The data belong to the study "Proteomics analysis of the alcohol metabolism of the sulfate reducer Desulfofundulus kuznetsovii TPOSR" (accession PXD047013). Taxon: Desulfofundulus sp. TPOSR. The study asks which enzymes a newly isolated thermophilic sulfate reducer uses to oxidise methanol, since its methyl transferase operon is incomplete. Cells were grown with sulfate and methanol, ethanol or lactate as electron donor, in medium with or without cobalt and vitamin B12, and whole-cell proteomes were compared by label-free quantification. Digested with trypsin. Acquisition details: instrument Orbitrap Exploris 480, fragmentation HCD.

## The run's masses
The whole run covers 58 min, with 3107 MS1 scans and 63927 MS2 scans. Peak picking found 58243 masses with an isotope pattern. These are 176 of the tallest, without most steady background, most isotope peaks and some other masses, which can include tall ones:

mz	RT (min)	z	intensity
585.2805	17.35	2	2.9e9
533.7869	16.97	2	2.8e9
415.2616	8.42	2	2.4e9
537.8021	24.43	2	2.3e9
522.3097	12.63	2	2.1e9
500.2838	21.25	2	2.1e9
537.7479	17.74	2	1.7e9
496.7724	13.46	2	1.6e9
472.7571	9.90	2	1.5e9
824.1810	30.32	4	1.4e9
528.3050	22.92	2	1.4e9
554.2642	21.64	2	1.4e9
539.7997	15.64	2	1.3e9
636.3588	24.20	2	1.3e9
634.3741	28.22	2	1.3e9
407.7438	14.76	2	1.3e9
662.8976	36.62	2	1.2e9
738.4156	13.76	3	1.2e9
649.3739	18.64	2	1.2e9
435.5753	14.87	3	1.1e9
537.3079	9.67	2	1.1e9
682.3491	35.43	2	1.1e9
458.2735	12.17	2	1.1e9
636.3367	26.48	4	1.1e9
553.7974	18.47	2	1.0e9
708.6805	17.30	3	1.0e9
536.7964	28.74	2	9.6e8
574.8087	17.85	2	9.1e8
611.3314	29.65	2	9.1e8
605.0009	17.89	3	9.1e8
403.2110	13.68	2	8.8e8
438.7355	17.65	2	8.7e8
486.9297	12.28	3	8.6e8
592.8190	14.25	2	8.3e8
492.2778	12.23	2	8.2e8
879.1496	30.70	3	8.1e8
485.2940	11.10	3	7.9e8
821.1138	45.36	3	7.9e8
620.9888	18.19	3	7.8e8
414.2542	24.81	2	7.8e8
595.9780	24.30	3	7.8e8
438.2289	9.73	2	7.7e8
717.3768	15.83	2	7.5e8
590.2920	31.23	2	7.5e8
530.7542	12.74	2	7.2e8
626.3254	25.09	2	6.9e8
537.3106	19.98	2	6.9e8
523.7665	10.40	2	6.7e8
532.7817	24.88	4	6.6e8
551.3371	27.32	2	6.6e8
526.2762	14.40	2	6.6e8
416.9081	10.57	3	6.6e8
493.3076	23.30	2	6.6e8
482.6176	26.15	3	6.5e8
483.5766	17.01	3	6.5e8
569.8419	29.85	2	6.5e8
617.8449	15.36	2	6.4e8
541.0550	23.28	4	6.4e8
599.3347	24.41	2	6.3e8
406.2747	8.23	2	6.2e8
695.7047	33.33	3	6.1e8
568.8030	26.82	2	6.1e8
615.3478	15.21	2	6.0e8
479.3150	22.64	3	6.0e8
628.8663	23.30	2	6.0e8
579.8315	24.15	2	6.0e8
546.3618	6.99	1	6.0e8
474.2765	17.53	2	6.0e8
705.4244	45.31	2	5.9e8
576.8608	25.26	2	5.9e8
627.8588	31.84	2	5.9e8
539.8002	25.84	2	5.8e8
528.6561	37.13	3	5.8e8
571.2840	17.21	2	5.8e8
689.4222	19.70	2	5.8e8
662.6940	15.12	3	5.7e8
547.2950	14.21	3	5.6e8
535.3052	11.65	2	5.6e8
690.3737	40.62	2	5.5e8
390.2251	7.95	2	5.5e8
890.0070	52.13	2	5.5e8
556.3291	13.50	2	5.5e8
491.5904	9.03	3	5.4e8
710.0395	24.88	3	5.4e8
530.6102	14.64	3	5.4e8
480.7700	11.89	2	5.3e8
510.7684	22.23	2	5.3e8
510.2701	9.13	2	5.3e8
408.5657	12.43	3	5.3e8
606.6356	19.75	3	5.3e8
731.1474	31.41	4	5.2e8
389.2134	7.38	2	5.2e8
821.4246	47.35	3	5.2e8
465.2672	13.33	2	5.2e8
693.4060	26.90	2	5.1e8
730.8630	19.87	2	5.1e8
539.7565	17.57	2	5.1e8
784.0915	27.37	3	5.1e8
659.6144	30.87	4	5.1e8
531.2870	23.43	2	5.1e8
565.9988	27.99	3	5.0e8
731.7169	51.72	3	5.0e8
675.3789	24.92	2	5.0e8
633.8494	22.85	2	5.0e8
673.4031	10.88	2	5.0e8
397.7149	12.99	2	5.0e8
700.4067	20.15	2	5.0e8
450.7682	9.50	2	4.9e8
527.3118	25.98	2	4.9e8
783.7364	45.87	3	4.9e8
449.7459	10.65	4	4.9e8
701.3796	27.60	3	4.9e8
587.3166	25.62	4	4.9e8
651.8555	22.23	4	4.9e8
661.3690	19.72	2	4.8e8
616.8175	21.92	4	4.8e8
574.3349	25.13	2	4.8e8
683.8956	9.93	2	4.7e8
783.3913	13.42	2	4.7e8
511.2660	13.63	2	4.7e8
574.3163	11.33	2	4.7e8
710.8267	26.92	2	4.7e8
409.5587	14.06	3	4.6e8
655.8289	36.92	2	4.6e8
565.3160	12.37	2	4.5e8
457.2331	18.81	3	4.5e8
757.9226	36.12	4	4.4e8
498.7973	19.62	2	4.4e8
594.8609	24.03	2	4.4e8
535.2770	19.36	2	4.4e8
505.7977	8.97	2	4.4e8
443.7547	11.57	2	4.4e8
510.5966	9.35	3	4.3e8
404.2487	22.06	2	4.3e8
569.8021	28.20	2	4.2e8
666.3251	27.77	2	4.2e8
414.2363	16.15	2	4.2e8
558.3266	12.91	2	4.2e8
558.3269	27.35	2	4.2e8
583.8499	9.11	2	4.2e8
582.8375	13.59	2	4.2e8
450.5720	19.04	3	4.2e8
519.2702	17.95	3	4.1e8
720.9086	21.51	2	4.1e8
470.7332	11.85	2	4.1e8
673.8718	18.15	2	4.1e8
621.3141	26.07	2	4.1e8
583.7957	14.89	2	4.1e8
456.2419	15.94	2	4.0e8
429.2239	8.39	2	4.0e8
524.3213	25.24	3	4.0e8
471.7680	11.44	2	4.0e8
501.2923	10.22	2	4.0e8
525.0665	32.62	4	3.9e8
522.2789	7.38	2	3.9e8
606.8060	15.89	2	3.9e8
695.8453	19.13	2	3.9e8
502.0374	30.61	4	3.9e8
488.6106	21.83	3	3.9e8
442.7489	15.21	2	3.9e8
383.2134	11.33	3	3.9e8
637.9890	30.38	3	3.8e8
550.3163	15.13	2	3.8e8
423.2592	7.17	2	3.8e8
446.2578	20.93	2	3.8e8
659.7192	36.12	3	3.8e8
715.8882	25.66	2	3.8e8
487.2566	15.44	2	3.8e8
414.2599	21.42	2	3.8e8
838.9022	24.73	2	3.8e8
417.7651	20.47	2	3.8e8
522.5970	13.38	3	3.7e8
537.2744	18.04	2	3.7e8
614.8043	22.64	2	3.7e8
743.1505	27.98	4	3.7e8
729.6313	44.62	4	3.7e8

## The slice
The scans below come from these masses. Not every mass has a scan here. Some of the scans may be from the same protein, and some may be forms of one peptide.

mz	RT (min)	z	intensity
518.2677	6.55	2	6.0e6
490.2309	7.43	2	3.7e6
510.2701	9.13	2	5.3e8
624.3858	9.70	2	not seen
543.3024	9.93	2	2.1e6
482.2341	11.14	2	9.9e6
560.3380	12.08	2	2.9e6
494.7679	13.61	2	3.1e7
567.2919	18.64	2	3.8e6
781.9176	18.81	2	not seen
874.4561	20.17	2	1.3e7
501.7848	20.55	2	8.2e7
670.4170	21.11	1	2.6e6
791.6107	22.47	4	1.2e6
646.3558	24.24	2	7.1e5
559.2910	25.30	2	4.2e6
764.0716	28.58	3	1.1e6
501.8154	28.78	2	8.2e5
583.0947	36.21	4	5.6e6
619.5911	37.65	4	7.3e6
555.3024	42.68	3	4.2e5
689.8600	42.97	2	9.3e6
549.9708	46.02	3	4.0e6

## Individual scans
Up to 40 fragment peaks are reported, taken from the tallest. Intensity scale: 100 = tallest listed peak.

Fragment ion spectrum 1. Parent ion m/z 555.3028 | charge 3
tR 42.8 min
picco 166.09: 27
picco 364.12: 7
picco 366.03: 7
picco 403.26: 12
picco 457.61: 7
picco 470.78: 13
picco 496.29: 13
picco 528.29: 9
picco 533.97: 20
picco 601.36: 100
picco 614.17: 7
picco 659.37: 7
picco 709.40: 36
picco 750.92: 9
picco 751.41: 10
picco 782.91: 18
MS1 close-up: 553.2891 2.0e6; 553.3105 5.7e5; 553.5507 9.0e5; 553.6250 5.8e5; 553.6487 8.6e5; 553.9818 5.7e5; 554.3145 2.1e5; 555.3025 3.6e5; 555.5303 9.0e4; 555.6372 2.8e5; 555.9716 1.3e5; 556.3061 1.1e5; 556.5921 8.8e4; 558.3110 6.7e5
Assigned peaks: {"y6++": 403.26, "y8++ +AD": 496.29, "y10++ +PI": 601.36, "y12++ +TD": 709.40, "y13++ +M[+15.9949]": 782.91, "precursor-CH4SO+++": 533.97}
Peptide: VM[+15.9949]TDPIADFLTRIR
Estimated probability: 90%
Source protein: Small ribosomal subunit protein uS8 (rpsH, A0A1M6G948, Desulfofundulus thermosubterraneus)

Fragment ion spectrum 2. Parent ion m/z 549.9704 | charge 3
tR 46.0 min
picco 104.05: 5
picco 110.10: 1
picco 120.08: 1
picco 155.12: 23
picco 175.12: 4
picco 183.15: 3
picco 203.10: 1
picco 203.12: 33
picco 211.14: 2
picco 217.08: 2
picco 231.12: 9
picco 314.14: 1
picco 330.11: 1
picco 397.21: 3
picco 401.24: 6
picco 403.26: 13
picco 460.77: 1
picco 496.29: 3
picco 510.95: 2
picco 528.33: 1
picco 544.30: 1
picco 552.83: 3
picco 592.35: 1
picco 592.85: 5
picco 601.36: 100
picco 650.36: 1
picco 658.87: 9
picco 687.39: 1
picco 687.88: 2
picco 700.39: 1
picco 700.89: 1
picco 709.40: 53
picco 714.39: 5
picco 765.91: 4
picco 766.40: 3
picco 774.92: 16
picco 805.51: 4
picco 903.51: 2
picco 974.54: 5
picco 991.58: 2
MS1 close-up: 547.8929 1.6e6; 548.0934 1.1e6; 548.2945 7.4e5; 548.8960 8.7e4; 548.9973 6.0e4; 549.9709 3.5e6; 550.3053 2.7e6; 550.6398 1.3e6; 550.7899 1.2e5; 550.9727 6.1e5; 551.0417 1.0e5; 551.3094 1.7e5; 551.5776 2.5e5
Against scan 1, the neutral mass is about 16.00 Da lighter. Recurring here: scan 1's y6++, y8++, y10++ and y12++. Moved by the same mass, divided by the ion's charge: that scan's y13++ to 774.92.
Assigned peaks: {"y1 +R": 175.12, "y6": 805.51, "y6++": 403.26, "y7++ +D": 460.77, "y8 +A": 991.58, "y8++": 496.29, "y9++ +I": 552.83, "y10++ +P": 601.36, "y11++ +D": 658.87, "y12++ +T": 709.40, "y13++ +M": 774.92, "b2 +VM": 231.12, "y4-NH3": 528.33, "y7-NH3": 903.51, "y8-NH3": 974.54, "y10-H2O++": 592.35, "y10-NH3++": 592.85, "y11-NH3++": 650.36, "y12-H2O++": 700.39, "y12-NH3++": 700.89, "y13-H2O++": 765.91, "y13-NH3++": 766.40, "a2": 203.12, "precursor-NH3+++": 544.30, "internal PI-CO": 183.15, "internal PI": 211.14, "internal TD": 217.08, "internal TDP": 314.14, "internal DPIA": 397.21, "imm(M)": 104.05, "imm(F)": 120.08}
Peptide: VMTDPIADFLTRIR
Estimated probability: 99%
Source protein: Small ribosomal subunit protein uS8 (rpsH, A0A1M6G948, Desulfofundulus thermosubterraneus)

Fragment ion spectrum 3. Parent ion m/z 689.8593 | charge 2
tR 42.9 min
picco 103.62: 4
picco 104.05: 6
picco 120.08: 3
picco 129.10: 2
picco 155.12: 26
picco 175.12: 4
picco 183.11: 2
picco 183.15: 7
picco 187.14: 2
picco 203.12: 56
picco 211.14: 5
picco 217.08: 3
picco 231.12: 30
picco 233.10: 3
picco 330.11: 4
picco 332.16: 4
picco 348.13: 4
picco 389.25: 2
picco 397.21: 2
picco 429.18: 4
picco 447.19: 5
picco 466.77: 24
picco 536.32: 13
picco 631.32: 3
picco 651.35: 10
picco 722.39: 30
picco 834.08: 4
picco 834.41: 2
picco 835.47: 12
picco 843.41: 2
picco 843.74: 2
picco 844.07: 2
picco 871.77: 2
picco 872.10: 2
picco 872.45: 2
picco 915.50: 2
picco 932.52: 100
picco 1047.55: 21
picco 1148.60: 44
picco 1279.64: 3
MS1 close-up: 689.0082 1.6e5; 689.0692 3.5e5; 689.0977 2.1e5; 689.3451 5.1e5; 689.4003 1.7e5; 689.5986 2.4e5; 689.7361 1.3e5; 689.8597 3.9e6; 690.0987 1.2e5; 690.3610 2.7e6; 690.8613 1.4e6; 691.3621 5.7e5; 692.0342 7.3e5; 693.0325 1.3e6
Against scan 2, this peptide measures about 269.19 Da lighter. Recurring here: that scan's b2 and y1. Shifted by that mass, divided by the ion's charge: that scan's y6 to 536.32 (y4 here), y8 to 722.39 (y6 here), y10++ to 466.77 (y8++ here).
Assigned peaks: {"y1 +R": 175.12, "y3 +LT": 389.25, "y4 +F": 536.32, "y5 +D": 651.35, "y6 +A": 722.39, "y7 +I": 835.47, "y8 +P": 932.52, "y8++": 466.77, "y9 +D": 1047.55, "y10 +T": 1148.60, "y11 +M": 1279.64, "b2 +VM": 231.12, "b3 +T": 332.16, "b4 +D": 447.19, "y8-NH3": 915.50, "y11-H2O++": 631.32, "b4-H2O": 429.18, "a2": 203.12, "internal PI-CO": 183.15, "internal PI": 211.14, "internal TD": 217.08, "internal MT": 233.10, "internal MTD-H2O": 330.11, "internal MTD": 348.13, "internal DPIA": 397.21, "imm(M)": 104.05, "imm(F)": 120.08}
Peptide: VMTDPIADFLTR
Estimated probability: 99%
Source protein: Small ribosomal subunit protein uS8 (rpsH, A0A1M6G948, Desulfofundulus thermosubterraneus)

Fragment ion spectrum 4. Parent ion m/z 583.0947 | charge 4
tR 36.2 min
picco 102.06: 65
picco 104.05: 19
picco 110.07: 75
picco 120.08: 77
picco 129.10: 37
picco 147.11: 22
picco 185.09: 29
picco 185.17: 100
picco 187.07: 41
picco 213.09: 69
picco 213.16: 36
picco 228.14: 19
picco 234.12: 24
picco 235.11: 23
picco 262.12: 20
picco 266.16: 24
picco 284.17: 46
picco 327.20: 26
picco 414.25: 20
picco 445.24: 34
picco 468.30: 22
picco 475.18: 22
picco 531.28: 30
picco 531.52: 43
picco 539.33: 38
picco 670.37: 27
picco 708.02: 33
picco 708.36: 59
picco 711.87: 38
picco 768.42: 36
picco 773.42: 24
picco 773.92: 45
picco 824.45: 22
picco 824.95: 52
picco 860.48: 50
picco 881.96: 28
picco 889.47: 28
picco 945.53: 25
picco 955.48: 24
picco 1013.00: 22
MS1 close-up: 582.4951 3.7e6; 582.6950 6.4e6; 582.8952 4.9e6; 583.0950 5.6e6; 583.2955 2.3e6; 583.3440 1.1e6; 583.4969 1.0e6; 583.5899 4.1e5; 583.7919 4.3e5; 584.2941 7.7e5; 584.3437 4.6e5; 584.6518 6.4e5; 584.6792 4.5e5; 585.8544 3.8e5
Assigned peaks: {"y13++": 711.87, "y14++ +L": 768.42, "y15++ +I": 824.95, "y16++ +A": 860.48, "y18++ +GI": 945.53, "b2 +VL": 213.16, "b4 +GG": 327.20, "a2": 185.17, "internal LGG": 228.14, "imm(M)": 104.05}
Peptide: VLGGLGIAILSTSKGIMTDKQAR
Estimated probability: 90%
Source protein: Small ribosomal subunit protein uS8 (rpsH, A0A1M6G948, Desulfofundulus thermosubterraneus)

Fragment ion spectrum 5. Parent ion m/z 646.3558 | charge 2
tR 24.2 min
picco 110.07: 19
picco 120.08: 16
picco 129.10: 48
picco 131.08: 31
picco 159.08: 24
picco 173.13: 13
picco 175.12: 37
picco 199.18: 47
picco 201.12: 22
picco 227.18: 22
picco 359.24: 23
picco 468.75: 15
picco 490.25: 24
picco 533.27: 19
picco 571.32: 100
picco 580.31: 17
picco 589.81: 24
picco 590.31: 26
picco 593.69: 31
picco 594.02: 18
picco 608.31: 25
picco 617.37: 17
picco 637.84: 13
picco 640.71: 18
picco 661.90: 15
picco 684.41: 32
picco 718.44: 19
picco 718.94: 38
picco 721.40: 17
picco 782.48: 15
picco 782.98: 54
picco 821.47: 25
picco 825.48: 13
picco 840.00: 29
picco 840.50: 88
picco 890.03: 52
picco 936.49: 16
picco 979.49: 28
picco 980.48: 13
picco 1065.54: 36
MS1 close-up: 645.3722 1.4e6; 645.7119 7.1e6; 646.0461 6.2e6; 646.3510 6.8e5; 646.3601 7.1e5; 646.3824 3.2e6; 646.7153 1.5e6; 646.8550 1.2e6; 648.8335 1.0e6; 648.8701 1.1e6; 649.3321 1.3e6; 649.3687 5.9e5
Assigned peaks: {"y1 +R": 175.12, "y3 +LA": 359.24, "y5 +PD": 571.32, "y6 +L": 684.41, "y7 +H": 821.47, "y8 +D": 936.49, "y8++": 468.75, "y9 +E": 1065.54, "y9++": 533.27, "y10++ +I": 589.81, "b2 +II": 227.18, "b5 +EDH": 608.31, "b6 +L": 721.40, "a2": 199.18, "a5": 580.31, "precursor-NH3++": 637.84, "imm(H)": 110.07, "y10++ iso1": 590.31}
Peptide: IIEDHLPDLAR
Estimated probability: 99%
Source protein: Precorrin-8X methylmutase /cobalt-precorrin 8 methylmutase (SAMN02745219_00947, A0A1M6DKG9, Desulfofundulus thermosubterraneus)

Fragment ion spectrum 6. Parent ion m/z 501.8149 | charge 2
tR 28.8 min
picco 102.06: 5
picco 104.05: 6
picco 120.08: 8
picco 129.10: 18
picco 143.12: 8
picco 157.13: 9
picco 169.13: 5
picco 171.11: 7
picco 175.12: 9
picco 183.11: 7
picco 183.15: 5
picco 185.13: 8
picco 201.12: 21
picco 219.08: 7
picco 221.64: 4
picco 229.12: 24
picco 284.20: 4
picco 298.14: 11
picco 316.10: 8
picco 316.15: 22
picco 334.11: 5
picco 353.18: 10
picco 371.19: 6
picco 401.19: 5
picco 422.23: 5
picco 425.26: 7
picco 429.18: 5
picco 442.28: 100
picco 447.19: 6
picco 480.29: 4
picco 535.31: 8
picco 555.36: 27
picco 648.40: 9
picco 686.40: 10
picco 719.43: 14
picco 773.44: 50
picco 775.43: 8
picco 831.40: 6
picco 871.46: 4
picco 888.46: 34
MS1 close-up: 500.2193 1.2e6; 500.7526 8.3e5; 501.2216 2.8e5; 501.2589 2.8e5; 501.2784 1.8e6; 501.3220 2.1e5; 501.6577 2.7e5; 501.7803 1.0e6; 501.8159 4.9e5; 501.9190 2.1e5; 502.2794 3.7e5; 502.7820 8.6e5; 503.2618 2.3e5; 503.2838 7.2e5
Assigned peaks: {"y4": 422.23, "y5 +L": 535.31, "y6 +I": 648.40, "y7 +A": 719.43, "b2 +LG": 171.11, "b3 +I": 284.20, "y1-H2O": 129.10, "a2": 143.12}
Peptide: LGIAILSTSK
Estimated probability: 90%
Source protein: Small ribosomal subunit protein uS8 (rpsH, A0A1M6G948, Desulfofundulus thermosubterraneus)

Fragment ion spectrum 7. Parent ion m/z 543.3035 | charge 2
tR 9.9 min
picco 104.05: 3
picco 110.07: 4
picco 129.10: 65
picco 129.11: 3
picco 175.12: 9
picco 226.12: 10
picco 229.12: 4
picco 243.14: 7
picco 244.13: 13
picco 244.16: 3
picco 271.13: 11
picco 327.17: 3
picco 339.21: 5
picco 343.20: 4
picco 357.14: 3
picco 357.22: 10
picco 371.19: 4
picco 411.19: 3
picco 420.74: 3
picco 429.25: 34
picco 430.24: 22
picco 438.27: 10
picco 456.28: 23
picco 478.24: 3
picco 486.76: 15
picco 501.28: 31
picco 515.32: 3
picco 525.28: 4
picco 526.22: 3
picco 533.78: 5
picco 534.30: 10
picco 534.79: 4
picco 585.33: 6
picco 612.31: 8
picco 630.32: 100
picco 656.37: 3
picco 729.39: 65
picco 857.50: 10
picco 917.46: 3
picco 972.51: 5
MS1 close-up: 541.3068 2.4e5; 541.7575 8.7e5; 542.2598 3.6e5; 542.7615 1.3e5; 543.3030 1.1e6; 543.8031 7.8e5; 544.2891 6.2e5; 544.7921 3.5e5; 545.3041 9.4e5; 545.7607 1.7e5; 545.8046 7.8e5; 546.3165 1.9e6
Assigned peaks: {"y1 +R": 175.12, "y4 +PAS": 430.24, "y5 +A": 501.28, "y6 +E": 630.32, "y7 +V": 729.39, "y8++ +K": 429.25, "y9 +D": 972.51, "y9++": 486.76, "b2 +LD": 229.12, "b3 +K": 357.22, "b4 +V": 456.28, "b5 +E": 585.33, "b6 +A": 656.37, "y6-H2O": 612.31, "y8-NH3++": 420.74, "y9-NH3++": 478.24, "b3-H2O": 339.21, "b4-H2O": 438.27, "precursor-H2O++": 534.30, "precursor-NH3++": 534.79, "internal DK": 244.13, "internal APAS": 327.17, "internal DKV": 343.20, "imm(R)": 129.11}
Peptide: LDKVEAPASR
Estimated probability: 99%
Source protein: Small ribosomal subunit protein uS8 (rpsH, A0A1M6G948, Desulfofundulus thermosubterraneus)

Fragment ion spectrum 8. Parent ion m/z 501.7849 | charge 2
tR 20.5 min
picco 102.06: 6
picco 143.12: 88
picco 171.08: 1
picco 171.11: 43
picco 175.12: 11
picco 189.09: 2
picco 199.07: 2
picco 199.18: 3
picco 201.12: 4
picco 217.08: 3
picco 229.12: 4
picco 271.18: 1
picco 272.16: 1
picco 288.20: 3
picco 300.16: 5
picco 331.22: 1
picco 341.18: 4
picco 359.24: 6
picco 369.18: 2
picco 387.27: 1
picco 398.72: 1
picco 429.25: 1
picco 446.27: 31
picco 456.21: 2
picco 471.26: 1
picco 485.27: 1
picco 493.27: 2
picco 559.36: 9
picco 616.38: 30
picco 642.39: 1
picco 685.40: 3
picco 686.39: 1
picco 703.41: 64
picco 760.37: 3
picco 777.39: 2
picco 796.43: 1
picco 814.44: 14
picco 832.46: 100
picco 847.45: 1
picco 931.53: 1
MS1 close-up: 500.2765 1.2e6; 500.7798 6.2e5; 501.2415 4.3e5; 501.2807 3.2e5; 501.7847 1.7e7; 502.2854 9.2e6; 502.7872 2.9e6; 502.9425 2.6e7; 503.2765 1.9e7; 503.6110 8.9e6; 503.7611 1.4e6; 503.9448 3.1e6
Assigned peaks: {"y1 +R": 175.12, "y2 +L": 288.20, "y3 +A": 359.24, "y4 +S": 446.27, "y5 +L": 559.36, "y6 +G": 616.38, "y7 +S": 703.41, "y8 +E": 832.46, "y9 +V": 931.53, "b2 +AV": 171.11, "b3 +E": 300.16, "y2-NH3": 271.18, "y4-NH3": 429.25, "y7-H2O": 685.40, "y7-NH3": 686.39, "y8-H2O": 814.44, "b4-H2O": 369.18, "a2": 143.12, "a3": 272.16, "precursor-NH3++": 493.27, "internal ES-CO": 189.09, "internal ES-H2O": 199.07, "internal LS": 201.12, "internal ES": 217.08, "internal VE": 229.12, "imm(E)": 102.06}
Peptide: AVESGLSALR
Estimated probability: 99%
Source protein: Precorrin-8X methylmutase /cobalt-precorrin 8 methylmutase (SAMN02745219_00947, A0A1M6DKG9, Desulfofundulus thermosubterraneus)

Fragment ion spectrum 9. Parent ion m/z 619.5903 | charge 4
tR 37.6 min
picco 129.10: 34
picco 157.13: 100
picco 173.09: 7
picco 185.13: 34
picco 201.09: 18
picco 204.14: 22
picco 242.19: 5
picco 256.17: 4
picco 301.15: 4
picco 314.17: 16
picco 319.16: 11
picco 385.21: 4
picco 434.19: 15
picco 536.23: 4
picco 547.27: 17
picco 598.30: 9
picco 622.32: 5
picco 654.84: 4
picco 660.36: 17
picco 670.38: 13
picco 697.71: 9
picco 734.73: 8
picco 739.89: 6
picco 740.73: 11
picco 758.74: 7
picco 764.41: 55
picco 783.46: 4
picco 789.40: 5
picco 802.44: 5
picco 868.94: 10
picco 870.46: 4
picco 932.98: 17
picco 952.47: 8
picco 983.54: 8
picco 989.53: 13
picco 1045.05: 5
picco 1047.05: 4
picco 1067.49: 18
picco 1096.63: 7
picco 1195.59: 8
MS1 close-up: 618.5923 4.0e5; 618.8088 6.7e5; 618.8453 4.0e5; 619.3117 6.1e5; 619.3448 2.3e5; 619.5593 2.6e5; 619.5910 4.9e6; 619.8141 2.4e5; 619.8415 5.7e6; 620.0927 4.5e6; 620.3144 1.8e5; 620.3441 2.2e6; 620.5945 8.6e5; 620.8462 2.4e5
Assigned peaks: nothing assigned
Peptide: no peptide assigned

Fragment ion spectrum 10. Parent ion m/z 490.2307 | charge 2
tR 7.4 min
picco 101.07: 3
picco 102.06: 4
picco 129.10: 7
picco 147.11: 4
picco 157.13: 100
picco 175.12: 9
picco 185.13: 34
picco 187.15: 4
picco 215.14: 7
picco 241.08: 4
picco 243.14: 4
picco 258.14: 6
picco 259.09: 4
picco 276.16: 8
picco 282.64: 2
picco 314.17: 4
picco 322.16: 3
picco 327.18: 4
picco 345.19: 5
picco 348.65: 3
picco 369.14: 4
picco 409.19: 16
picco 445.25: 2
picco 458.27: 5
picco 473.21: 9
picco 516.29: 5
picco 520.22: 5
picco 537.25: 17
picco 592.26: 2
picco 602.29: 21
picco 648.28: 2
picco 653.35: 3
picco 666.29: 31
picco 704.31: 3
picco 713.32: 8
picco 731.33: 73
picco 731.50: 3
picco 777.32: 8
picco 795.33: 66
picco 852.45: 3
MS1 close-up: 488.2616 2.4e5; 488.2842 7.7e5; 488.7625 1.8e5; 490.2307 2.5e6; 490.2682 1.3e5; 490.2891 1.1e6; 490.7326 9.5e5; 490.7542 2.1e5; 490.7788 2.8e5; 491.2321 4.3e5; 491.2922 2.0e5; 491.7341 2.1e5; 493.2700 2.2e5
Assigned peaks: {"y1 +R": 175.12, "y2 +M[+15.9949]": 322.16, "y3 +S": 409.19, "y4 +Q": 537.25, "y5 +E": 666.29, "y6 +E": 795.33, "b2 +AI": 185.13, "b3 +E": 314.17, "y3-CH4SO": 345.19, "y4-NH3": 520.22, "y5-CH4SO": 602.29, "y5-H2O": 648.28, "y6-CH4SO": 731.33, "y6-H2O": 777.32, "a2": 157.13, "internal IE-CO": 215.14, "internal EE-H2O": 241.08, "internal IE": 243.14, "internal EE": 259.09, "imm(Q)": 101.07, "imm(E)": 102.06}
Peptide: AIEEQSM[+15.9949]R
Estimated probability: 99%
Source protein: Precorrin-8X methylmutase /cobalt-precorrin 8 methylmutase (SAMN02745219_00947, A0A1M6DKG9, Desulfofundulus thermosubterraneus)

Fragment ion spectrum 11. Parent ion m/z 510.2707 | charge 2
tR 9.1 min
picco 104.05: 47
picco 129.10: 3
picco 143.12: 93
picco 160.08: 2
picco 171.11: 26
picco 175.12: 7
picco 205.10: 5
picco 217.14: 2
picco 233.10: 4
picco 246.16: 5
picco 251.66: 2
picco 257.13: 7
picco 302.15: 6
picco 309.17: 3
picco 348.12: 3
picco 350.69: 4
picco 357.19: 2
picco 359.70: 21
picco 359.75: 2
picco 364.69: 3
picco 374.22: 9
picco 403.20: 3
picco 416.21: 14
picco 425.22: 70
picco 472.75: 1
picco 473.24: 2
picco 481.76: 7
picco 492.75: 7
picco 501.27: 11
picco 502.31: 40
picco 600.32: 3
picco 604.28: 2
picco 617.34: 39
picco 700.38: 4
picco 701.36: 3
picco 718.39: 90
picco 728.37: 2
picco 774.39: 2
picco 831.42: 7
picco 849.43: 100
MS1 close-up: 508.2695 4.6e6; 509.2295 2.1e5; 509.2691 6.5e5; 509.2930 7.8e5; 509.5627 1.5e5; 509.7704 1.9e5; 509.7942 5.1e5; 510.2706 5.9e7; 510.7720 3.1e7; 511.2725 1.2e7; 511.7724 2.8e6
Assigned peaks: {"y1 +R": 175.12, "y2 +A": 246.16, "y3 +Q": 374.22, "y4 +K": 502.31, "y4++": 251.66, "y5 +D": 617.34, "y5++": 309.17, "y6 +T": 718.39, "y6++": 359.70, "y7 +M": 849.43, "y7++": 425.22, "y8++ +I": 481.76, "b2 +GI": 171.11, "b3 +M": 302.15, "b4 +T": 403.20, "y3-NH3": 357.19, "y5-NH3": 600.32, "y6-H2O": 700.38, "y6-NH3": 701.36, "y6-H2O++": 350.69, "y7-H2O": 831.42, "y7-H2O++": 416.21, "y8-H2O++": 472.75, "a2": 143.12, "precursor-H2O++": 501.27, "internal MT-CO": 205.10, "internal MT": 233.10, "internal MTD": 348.12, "internal TDKQ": 473.24, "imm(M)": 104.05}
Peptide: GIMTDKQAR
Estimated probability: 99%
Source protein: Small ribosomal subunit protein uS8 (rpsH, A0A1M6G948, Desulfofundulus thermosubterraneus)

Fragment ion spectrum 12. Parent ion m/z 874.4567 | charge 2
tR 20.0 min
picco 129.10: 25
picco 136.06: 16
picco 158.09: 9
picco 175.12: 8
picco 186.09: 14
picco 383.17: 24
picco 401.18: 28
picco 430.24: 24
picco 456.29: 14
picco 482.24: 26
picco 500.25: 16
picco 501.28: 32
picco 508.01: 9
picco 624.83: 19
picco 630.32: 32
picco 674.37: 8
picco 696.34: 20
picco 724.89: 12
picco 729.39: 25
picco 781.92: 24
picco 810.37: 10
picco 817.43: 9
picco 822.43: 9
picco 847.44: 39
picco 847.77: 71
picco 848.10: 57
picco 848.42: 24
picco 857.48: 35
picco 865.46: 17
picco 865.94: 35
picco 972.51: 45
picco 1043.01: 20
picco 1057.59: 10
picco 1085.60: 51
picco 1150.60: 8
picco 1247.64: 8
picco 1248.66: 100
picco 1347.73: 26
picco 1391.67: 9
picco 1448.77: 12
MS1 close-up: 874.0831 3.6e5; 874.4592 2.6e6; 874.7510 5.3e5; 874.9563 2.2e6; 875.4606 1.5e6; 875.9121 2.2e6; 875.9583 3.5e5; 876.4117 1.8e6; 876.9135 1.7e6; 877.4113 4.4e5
Compared with scan 7, this peptide measures about 662.31 Da heavier. The peaks in common include scan 7's y1, y4, y5, y6, y7 and y9. Moved by the same mass: that scan's b5 to 1247.64 (b11 here).
Assigned peaks: {"y1 +R": 175.12, "y4 +PAS": 430.24, "y5 +A": 501.28, "y6 +E": 630.32, "y7 +V": 729.39, "y8 +K": 857.48, "y9 +D": 972.51, "y10 +L": 1085.60, "y11 +Y": 1248.66, "y11++": 624.83, "y12 +V": 1347.73, "y12++": 674.37, "y13 +T": 1448.77, "y13++": 724.89, "y14++ +N": 781.92, "y15++ +A": 817.43, "b2 +NA": 186.09, "b4 +NT": 401.18, "b5 +V": 500.25, "b11": 1247.64, "b4-H2O": 383.17, "b5-H2O": 482.24, "a2": 158.09, "precursor-H2O++": 865.46, "precursor-NH3++": 865.94, "internal LDKV": 456.29}
Peptide: NANTVYLDKVEAPASR
Estimated probability: 99%
Source protein: Small ribosomal subunit protein uS8 (rpsH, A0A1M6G948, Desulfofundulus thermosubterraneus)

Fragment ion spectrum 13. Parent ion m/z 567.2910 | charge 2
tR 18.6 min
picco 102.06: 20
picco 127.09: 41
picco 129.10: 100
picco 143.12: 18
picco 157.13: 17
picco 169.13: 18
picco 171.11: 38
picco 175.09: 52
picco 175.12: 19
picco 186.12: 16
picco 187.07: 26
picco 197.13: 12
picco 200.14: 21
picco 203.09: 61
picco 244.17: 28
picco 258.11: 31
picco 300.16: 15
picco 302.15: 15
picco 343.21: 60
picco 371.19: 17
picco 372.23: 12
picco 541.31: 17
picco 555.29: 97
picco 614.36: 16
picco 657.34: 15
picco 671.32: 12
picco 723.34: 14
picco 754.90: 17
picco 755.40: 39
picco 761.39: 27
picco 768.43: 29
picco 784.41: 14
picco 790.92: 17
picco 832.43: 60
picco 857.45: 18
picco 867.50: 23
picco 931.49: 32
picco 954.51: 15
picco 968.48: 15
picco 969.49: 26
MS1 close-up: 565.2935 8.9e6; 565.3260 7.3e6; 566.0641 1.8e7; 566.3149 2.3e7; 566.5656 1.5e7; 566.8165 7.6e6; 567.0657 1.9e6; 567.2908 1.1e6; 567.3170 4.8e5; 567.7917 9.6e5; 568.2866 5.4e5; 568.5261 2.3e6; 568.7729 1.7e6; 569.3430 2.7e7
Assigned peaks: {"y2 +PK": 244.17, "y6": 614.36, "y7 +M[+15.9949]": 761.39, "y8 +A": 832.43, "y9 +V": 931.49, "b2 +AM": 203.09, "b3 +V": 302.15, "y1-H2O": 129.10, "y8-CH4SO": 768.43, "y9-CH4SO": 867.50, "a2": 175.09, "internal ELG": 300.16, "internal ELGA": 371.19, "imm(E)": 102.06}
Peptide: AMVAM[+15.9949]ELGAPK
Estimated probability: 99%
Source protein: Precorrin-8X methylmutase /cobalt-precorrin 8 methylmutase (SAMN02745219_00947, A0A1M6DKG9, Desulfofundulus thermosubterraneus)

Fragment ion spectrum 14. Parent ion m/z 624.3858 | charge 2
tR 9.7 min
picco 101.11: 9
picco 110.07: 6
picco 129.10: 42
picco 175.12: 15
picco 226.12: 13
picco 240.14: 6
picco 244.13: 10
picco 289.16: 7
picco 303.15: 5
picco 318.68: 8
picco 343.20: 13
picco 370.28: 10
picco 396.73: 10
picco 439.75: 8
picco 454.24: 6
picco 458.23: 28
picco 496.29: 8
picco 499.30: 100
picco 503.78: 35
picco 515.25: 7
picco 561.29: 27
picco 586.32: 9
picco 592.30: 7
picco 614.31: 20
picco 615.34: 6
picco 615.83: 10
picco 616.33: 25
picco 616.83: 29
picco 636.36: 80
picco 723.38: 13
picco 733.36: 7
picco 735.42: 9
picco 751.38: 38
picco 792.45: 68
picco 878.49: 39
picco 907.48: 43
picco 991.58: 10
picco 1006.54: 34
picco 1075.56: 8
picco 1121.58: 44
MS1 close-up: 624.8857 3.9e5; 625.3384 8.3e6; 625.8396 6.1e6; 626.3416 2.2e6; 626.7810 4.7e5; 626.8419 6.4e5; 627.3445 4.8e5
Assigned peaks: {"y1 +R": 175.12, "y8": 878.49, "y8++": 439.75, "y9 +L": 991.58, "y9++": 496.29, "b3 +KKL": 370.28, "y4-NH3": 499.30, "y5-NH3": 636.36, "y5-NH3++": 318.68, "a1": 101.11, "imm(H)": 110.07}
Peptide: KKLPGAHVIER
Estimated probability: 90%
Source protein: DUF1156 domain-containing protein (GFC01_12360, A0A6N7ISJ9, Desulfofundulus thermobenzoicus)
Likely interfering peptide: KDVDGVHPINR, 2+, precursor 625.34. Ions: b2 244.13, y2 289.16, b3 343.20, b4 458.23, b7 751.38, y7 792.45, y8 907.48, b10 1075.56, y10 1121.58

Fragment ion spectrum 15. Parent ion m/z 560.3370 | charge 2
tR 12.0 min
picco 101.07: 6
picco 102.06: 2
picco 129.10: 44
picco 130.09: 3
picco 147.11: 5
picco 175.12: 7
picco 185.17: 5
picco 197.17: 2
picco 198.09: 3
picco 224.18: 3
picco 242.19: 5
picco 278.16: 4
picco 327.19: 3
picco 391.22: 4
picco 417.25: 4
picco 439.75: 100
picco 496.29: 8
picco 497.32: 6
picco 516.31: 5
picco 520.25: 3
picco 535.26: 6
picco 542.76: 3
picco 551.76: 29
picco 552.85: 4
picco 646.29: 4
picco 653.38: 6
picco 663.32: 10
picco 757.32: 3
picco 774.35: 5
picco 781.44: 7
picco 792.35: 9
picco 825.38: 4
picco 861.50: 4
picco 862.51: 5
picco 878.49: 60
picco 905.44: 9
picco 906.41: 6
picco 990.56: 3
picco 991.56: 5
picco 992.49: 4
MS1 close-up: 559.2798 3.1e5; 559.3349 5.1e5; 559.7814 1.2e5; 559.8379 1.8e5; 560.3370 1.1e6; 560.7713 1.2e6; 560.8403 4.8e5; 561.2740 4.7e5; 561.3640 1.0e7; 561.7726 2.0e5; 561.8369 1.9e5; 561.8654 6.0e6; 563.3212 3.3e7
Relative to scan 14, this peptide measures about 128.10 Da lighter. Recurring here: that scan's y1, y8, y8++, y9 and y9++. Shifted by that mass: that scan's b3 to 242.19 (b2 here).
Assigned peaks: {"y1 +R": 175.12, "y3 +IE": 417.25, "y4 +V": 516.31, "y5 +H": 653.38, "y5++": 327.19, "y7 +GA": 781.44, "y7++": 391.22, "y8 +P": 878.49, "y8++": 439.75, "y9 +L": 991.56, "y9++": 496.29, "b2 +KL": 242.19, "b2-H2O": 224.18, "imm(E)": 102.06}
Peptide: KLPGAHVIER
Estimated probability: 99%
Source protein: DUF1156 domain-containing protein (GFC01_12360, A0A6N7ISJ9, Desulfofundulus thermobenzoicus)

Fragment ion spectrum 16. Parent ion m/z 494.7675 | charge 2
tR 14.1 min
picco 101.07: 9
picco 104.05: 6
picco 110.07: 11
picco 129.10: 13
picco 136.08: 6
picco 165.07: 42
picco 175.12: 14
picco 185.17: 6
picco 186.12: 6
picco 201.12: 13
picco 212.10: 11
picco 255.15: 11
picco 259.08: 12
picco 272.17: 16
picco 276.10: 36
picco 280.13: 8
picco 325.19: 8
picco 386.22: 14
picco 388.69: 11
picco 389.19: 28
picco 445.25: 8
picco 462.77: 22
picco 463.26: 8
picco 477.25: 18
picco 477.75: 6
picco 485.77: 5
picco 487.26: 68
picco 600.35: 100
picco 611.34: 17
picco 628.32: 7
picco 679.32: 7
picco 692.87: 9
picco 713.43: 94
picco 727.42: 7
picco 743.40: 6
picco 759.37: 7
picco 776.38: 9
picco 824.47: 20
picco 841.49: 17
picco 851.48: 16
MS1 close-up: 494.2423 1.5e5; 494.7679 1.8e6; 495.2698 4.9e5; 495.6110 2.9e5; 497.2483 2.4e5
Assigned peaks: {"y1 +R": 175.12, "y2 +P": 272.17, "y3 +N": 386.22, "y4 +T": 487.26, "y5 +I": 600.35, "y6 +L": 713.43, "y7 +Q": 841.49, "b2 +M[+15.9949]Q": 276.10, "b3 +L": 389.19, "y2-NH3": 255.15, "y7-NH3": 824.47, "b2-CH4SO": 212.10, "b2-NH3": 259.08, "b3-CH4SO": 325.19, "precursor-CH4SO++": 462.77, "imm(Q)": 101.07, "imm(M)": 104.05}
Peptide: M[+15.9949]QLITNPR
Estimated probability: 99%
Source protein: Precorrin-8X methylmutase /cobalt-precorrin 8 methylmutase (SAMN02745219_00947, A0A1M6DKG9, Desulfofundulus thermosubterraneus)

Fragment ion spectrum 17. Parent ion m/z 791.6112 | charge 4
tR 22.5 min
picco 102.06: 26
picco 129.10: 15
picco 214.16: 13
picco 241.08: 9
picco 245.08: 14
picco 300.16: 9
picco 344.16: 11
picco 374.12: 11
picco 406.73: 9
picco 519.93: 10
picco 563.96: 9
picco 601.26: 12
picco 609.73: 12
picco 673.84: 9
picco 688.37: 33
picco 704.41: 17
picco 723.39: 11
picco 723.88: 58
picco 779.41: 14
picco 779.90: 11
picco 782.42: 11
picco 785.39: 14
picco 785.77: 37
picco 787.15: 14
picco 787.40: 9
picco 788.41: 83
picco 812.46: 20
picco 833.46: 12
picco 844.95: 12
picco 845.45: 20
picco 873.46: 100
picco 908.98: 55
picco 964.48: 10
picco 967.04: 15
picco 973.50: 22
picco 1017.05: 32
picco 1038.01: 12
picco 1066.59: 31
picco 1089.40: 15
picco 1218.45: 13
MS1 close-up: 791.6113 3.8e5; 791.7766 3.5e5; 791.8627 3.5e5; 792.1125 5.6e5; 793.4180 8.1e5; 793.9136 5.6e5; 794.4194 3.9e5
Assigned peaks: {"y7": 704.41, "y8 +E": 833.46, "y13++": 688.37, "y14++ +A": 723.88, "y15++ +E": 788.41, "y16++ +I": 844.95, "y17++ +G": 873.46, "y18++ +A": 908.98, "y19++ +E": 973.50, "y20++ +E": 1038.01, "b4": 344.16, "b6 +EQ": 601.26, "b10": 1089.40, "b11 +E": 1218.45, "y15-H2O++": 779.41, "y15-NH3++": 779.90, "internal DE": 245.08, "internal GIE": 300.16, "internal DEE": 374.12, "imm(E)": 102.06, "y16++ iso1": 845.45}
Peptide: TGGQEQDEEDEEAGIEAGDEIKEGTGSKVR
Estimated probability: 90%
Source protein: DUF1156 domain-containing protein (GFC01_12360, A0A6N7ISJ9, Desulfofundulus thermobenzoicus)

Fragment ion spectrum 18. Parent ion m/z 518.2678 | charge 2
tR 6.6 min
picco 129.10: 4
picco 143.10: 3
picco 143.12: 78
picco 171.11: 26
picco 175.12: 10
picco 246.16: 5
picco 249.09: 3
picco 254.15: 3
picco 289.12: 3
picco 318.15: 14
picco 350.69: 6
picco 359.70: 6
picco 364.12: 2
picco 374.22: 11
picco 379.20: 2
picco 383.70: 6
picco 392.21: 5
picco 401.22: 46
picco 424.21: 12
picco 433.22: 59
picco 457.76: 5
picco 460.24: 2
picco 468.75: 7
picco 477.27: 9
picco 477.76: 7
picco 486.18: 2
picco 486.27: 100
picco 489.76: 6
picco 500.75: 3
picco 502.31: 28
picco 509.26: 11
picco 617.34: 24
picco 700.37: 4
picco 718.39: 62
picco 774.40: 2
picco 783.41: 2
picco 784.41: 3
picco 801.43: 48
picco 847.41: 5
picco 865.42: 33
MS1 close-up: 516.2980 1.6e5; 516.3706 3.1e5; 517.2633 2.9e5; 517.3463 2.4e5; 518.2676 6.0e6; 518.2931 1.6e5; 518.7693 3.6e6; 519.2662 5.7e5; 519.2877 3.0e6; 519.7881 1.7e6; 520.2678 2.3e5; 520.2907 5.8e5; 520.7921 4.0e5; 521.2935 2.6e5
Compared with scan 11, this peptide measures about 15.99 Da heavier. Shared peaks include scan 11's b2, y1, y2, y3, y4, y5, y6 and y6++. Moved by the same mass, divided by the ion's charge: scan 11's b3 to 318.15, y7 to 865.42, y7++ to 433.22, y8++ to 489.76.
Assigned peaks: {"y1 +R": 175.12, "y2 +A": 246.16, "y3 +Q": 374.22, "y4 +K": 502.31, "y5 +D": 617.34, "y6 +T": 718.39, "y6++": 359.70, "y7 +M[+15.9949]": 865.42, "y7++": 433.22, "y8++ +I": 489.76, "b2 +GI": 171.11, "b3 +M[+15.9949]": 318.15, "y6-H2O": 700.37, "y6-H2O++": 350.69, "y7-CH4SO": 801.43, "y7-H2O": 847.41, "y7-CH4SO++": 401.22, "y7-H2O++": 424.21, "y8-CH4SO++": 457.76, "b3-CH4SO": 254.15, "a2": 143.12, "precursor-CH4SO++": 486.27, "precursor-H2O++": 509.26, "internal M[+15.9949]T": 249.09, "internal M[+15.9949]TD": 364.12}
Peptide: GIM[+15.9949]TDKQAR
Estimated probability: 99%
Source protein: Small ribosomal subunit protein uS8 (rpsH, A0A1M6G948, Desulfofundulus thermosubterraneus)

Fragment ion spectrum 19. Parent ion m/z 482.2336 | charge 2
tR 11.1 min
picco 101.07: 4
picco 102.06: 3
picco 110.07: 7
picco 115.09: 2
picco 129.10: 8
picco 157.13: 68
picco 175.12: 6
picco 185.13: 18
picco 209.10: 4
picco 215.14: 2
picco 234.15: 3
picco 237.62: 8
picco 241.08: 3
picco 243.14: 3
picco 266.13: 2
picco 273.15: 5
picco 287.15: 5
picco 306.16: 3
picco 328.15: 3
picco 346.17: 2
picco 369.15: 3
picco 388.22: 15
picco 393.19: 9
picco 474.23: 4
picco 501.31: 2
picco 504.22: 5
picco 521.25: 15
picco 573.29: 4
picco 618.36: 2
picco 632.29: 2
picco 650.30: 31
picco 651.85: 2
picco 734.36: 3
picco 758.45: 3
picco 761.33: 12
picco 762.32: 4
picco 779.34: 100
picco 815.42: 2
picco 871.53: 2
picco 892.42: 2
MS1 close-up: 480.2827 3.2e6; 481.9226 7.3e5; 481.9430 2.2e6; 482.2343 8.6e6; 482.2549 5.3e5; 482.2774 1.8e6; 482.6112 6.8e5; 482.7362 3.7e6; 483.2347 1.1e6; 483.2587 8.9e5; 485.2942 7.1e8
Relative to scan 10, the neutral mass is about 15.99 Da lighter. Recurring here: that scan's b2 and y1. Shifted by that mass: that scan's y2 to 306.16, y3 to 393.19, y4 to 521.25, y5 to 650.30, y6 to 779.34.
Assigned peaks: {"y1 +R": 175.12, "y2 +M": 306.16, "y3 +S": 393.19, "y4 +Q": 521.25, "y5 +E": 650.30, "y6 +E": 779.34, "y7 +I": 892.42, "b2 +AI": 185.13, "y4-NH3": 504.22, "y5-H2O": 632.29, "y6-H2O": 761.33, "y6-NH3": 762.32, "a2": 157.13, "internal IE-CO": 215.14, "internal IE": 243.14, "imm(Q)": 101.07, "imm(E)": 102.06}
Peptide: AIEEQSMR
Estimated probability: 99%
Source protein: Precorrin-8X methylmutase /cobalt-precorrin 8 methylmutase (SAMN02745219_00947, A0A1M6DKG9, Desulfofundulus thermosubterraneus)

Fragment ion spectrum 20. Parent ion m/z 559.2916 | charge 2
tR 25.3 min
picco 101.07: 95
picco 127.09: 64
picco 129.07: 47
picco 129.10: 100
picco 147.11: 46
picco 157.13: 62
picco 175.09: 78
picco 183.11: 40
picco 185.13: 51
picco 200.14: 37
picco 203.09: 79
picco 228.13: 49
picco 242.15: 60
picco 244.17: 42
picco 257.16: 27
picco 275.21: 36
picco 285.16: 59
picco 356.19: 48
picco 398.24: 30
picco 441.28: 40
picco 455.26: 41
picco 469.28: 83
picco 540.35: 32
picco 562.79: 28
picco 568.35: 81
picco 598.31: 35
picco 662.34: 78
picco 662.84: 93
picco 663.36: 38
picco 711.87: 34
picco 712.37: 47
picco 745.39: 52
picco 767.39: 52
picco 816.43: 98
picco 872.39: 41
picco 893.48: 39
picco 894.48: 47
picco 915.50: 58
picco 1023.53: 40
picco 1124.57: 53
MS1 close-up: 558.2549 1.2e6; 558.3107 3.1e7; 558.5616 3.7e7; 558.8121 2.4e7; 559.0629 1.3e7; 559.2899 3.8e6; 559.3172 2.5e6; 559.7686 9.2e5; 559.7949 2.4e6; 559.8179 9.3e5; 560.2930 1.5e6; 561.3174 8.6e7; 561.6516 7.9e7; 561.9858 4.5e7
Against scan 13, this peptide measures about 16.00 Da lighter. Recurring here: that scan's b2 and y2. Moved by the same mass: that scan's y7 to 745.39, y8 to 816.43, y9 to 915.50.
Assigned peaks: {"y1 +K": 147.11, "y2 +P": 244.17, "y7": 745.39, "y8 +A": 816.43, "y9 +V": 915.50, "b2 +AM": 203.09, "y1-H2O": 129.10, "a2": 175.09}
Peptide: AMVAMELGAPK
Estimated probability: 99%
Source protein: Precorrin-8X methylmutase /cobalt-precorrin 8 methylmutase (SAMN02745219_00947, A0A1M6DKG9, Desulfofundulus thermosubterraneus)
Likely interfering peptide: LAGGVAVIQVGAATETEMKEKK, 4+, precursor 558.31. Ions: b2 185.13, b3 242.15, y2 275.21, b5 398.24, b6 469.28, b7 568.35, y7 893.48

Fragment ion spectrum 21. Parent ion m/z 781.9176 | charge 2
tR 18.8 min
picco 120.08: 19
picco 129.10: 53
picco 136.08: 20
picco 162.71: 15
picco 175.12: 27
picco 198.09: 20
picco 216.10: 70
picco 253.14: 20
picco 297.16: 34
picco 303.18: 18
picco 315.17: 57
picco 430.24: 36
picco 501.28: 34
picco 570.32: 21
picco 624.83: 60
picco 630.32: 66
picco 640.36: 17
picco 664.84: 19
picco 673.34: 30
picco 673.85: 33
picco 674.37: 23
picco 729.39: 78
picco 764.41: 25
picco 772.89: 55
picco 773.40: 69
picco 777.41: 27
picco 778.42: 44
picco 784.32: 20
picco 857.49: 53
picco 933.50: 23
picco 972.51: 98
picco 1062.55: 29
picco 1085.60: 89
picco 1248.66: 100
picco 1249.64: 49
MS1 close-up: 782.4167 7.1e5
Compared with scan 12, the neutral mass is about 185.08 Da lighter. The peaks in common include that scan's y6, y7, y8, y9, y10, y11, y11++ and y12++. Shifted by that mass: that scan's b4 to 216.10 (b2 here), b5 to 315.17 (b3 here), b11 to 1062.55 (b9 here).
Assigned peaks: {"y1 +R": 175.12, "y4 +PAS": 430.24, "y5 +A": 501.28, "y6 +E": 630.32, "y7 +V": 729.39, "y8 +K": 857.49, "y9 +D": 972.51, "y10 +L": 1085.60, "y11 +Y": 1248.66, "y11++": 624.83, "y12++ +V": 674.37, "b2 +NT": 216.10, "b3 +V": 315.17, "b8": 933.50, "b9 +E": 1062.55, "b2-H2O": 198.09, "b3-H2O": 297.16, "precursor-NH3++": 773.40, "imm(Y)": 136.08}
Peptide: NTVYLDKVEAPASR
Estimated probability: 99%
Source protein: Small ribosomal subunit protein uS8 (rpsH, A0A1M6G948, Desulfofundulus thermosubterraneus)

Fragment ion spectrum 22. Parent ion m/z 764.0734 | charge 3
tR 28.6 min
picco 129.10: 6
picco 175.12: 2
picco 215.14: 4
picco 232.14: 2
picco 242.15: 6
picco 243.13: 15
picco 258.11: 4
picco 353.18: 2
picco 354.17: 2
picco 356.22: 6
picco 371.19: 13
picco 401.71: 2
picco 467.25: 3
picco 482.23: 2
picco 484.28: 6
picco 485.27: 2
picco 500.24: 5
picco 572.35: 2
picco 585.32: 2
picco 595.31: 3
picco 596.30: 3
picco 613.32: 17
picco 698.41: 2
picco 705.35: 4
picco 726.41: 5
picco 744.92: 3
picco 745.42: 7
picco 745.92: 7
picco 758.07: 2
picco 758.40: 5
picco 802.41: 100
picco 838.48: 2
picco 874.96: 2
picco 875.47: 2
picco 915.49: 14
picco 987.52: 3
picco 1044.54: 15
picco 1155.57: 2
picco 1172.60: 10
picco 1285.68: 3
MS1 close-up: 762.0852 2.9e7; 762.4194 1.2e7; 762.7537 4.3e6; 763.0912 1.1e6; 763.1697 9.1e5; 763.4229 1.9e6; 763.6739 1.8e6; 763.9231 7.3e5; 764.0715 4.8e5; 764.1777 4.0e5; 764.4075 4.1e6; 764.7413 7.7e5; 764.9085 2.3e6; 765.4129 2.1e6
Assigned peaks: {"y1 +R": 175.12, "y5": 572.35, "y15++": 874.96, "y14-NH3++": 802.41, "b10-H2O": 1172.60, "precursor-H2O+++": 758.07, "precursor-NH3+++": 758.40}
Peptide: EEGLIKD[+14.0157]YEVVEDGKQGVIR
Estimated probability: 20%
Competing matches: EEGLIKDYE[+14.0157]VVEDGKQGVIR, probability 10%; something else, probability 70%
Same sequence; the site is what is uncertain.
Source protein: a variant or close relative of Small ribosomal subunit protein uS8 (rpsH, A0A1M6G948, Desulfofundulus thermosubterraneus), if the peptide is right

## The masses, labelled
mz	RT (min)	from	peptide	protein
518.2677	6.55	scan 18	GIM[+15.9949]TDKQAR	rpsH
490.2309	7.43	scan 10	AIEEQSM[+15.9949]R	Precorrin-8X methylmutase /cobalt-precorrin 8 methylmutase (A0A1M6DKG9)
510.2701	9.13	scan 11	GIMTDKQAR	rpsH
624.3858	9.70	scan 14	KKLPGAHVIER	DUF1156 domain-containing protein (A0A6N7ISJ9)
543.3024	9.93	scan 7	LDKVEAPASR	rpsH
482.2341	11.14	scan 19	AIEEQSMR	Precorrin-8X methylmutase /cobalt-precorrin 8 methylmutase (A0A1M6DKG9)
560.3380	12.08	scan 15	KLPGAHVIER	DUF1156 domain-containing protein (A0A6N7ISJ9)
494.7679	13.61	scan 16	M[+15.9949]QLITNPR	Precorrin-8X methylmutase /cobalt-precorrin 8 methylmutase (A0A1M6DKG9)
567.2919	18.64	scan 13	AMVAM[+15.9949]ELGAPK	Precorrin-8X methylmutase /cobalt-precorrin 8 methylmutase (A0A1M6DKG9)
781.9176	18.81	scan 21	NTVYLDKVEAPASR	rpsH
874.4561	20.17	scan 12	NANTVYLDKVEAPASR	rpsH
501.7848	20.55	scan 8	AVESGLSALR	Precorrin-8X methylmutase /cobalt-precorrin 8 methylmutase (A0A1M6DKG9)
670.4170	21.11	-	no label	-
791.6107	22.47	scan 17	TGGQEQDEEDEEAGIEAGDEIKEGTGSKVR	DUF1156 domain-containing protein (A0A6N7ISJ9)
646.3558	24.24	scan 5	IIEDHLPDLAR	Precorrin-8X methylmutase /cobalt-precorrin 8 methylmutase (A0A1M6DKG9)
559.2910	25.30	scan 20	AMVAMELGAPK	Precorrin-8X methylmutase /cobalt-precorrin 8 methylmutase (A0A1M6DKG9)
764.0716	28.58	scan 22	EEGLIKD[+14.0157]YEVVEDGKQGVIR (only a guess)	a variant or close relative of rpsH, if the peptide is right
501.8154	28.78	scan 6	LGIAILSTSK	rpsH
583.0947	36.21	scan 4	VLGGLGIAILSTSKGIMTDKQAR	rpsH
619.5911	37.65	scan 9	no label	-
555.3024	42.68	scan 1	VM[+15.9949]TDPIADFLTRIR	rpsH
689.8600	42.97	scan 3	VMTDPIADFLTR	rpsH
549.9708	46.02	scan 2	VMTDPIADFLTRIR	rpsH

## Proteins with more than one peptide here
- Scans 1, 2, 3, 4, 6, 7, 11, 12, 18 and 21: 8 peptides of Small ribosomal subunit protein uS8 (rpsH, A0A1M6G948, Desulfofundulus thermosubterraneus). These scans cover residues 2-31 and 97-119 of its 132 residues. Scan 22 may belong here too.
- Scans 5, 8, 10, 13, 16, 19 and 20: 5 peptides of Precorrin-8X methylmutase /cobalt-precorrin 8 methylmutase (SAMN02745219_00947, A0A1M6DKG9, Desulfofundulus thermosubterraneus). These scans cover residues 1-27, 58-67 and 116-126 of its 206 residues.
- Scans 14, 15 and 17: 3 peptides of DUF1156 domain-containing protein (GFC01_12360, A0A6N7ISJ9, Desulfofundulus thermobenzoicus). These scans cover residues 107-117 and 955-984 of its 1089 residues.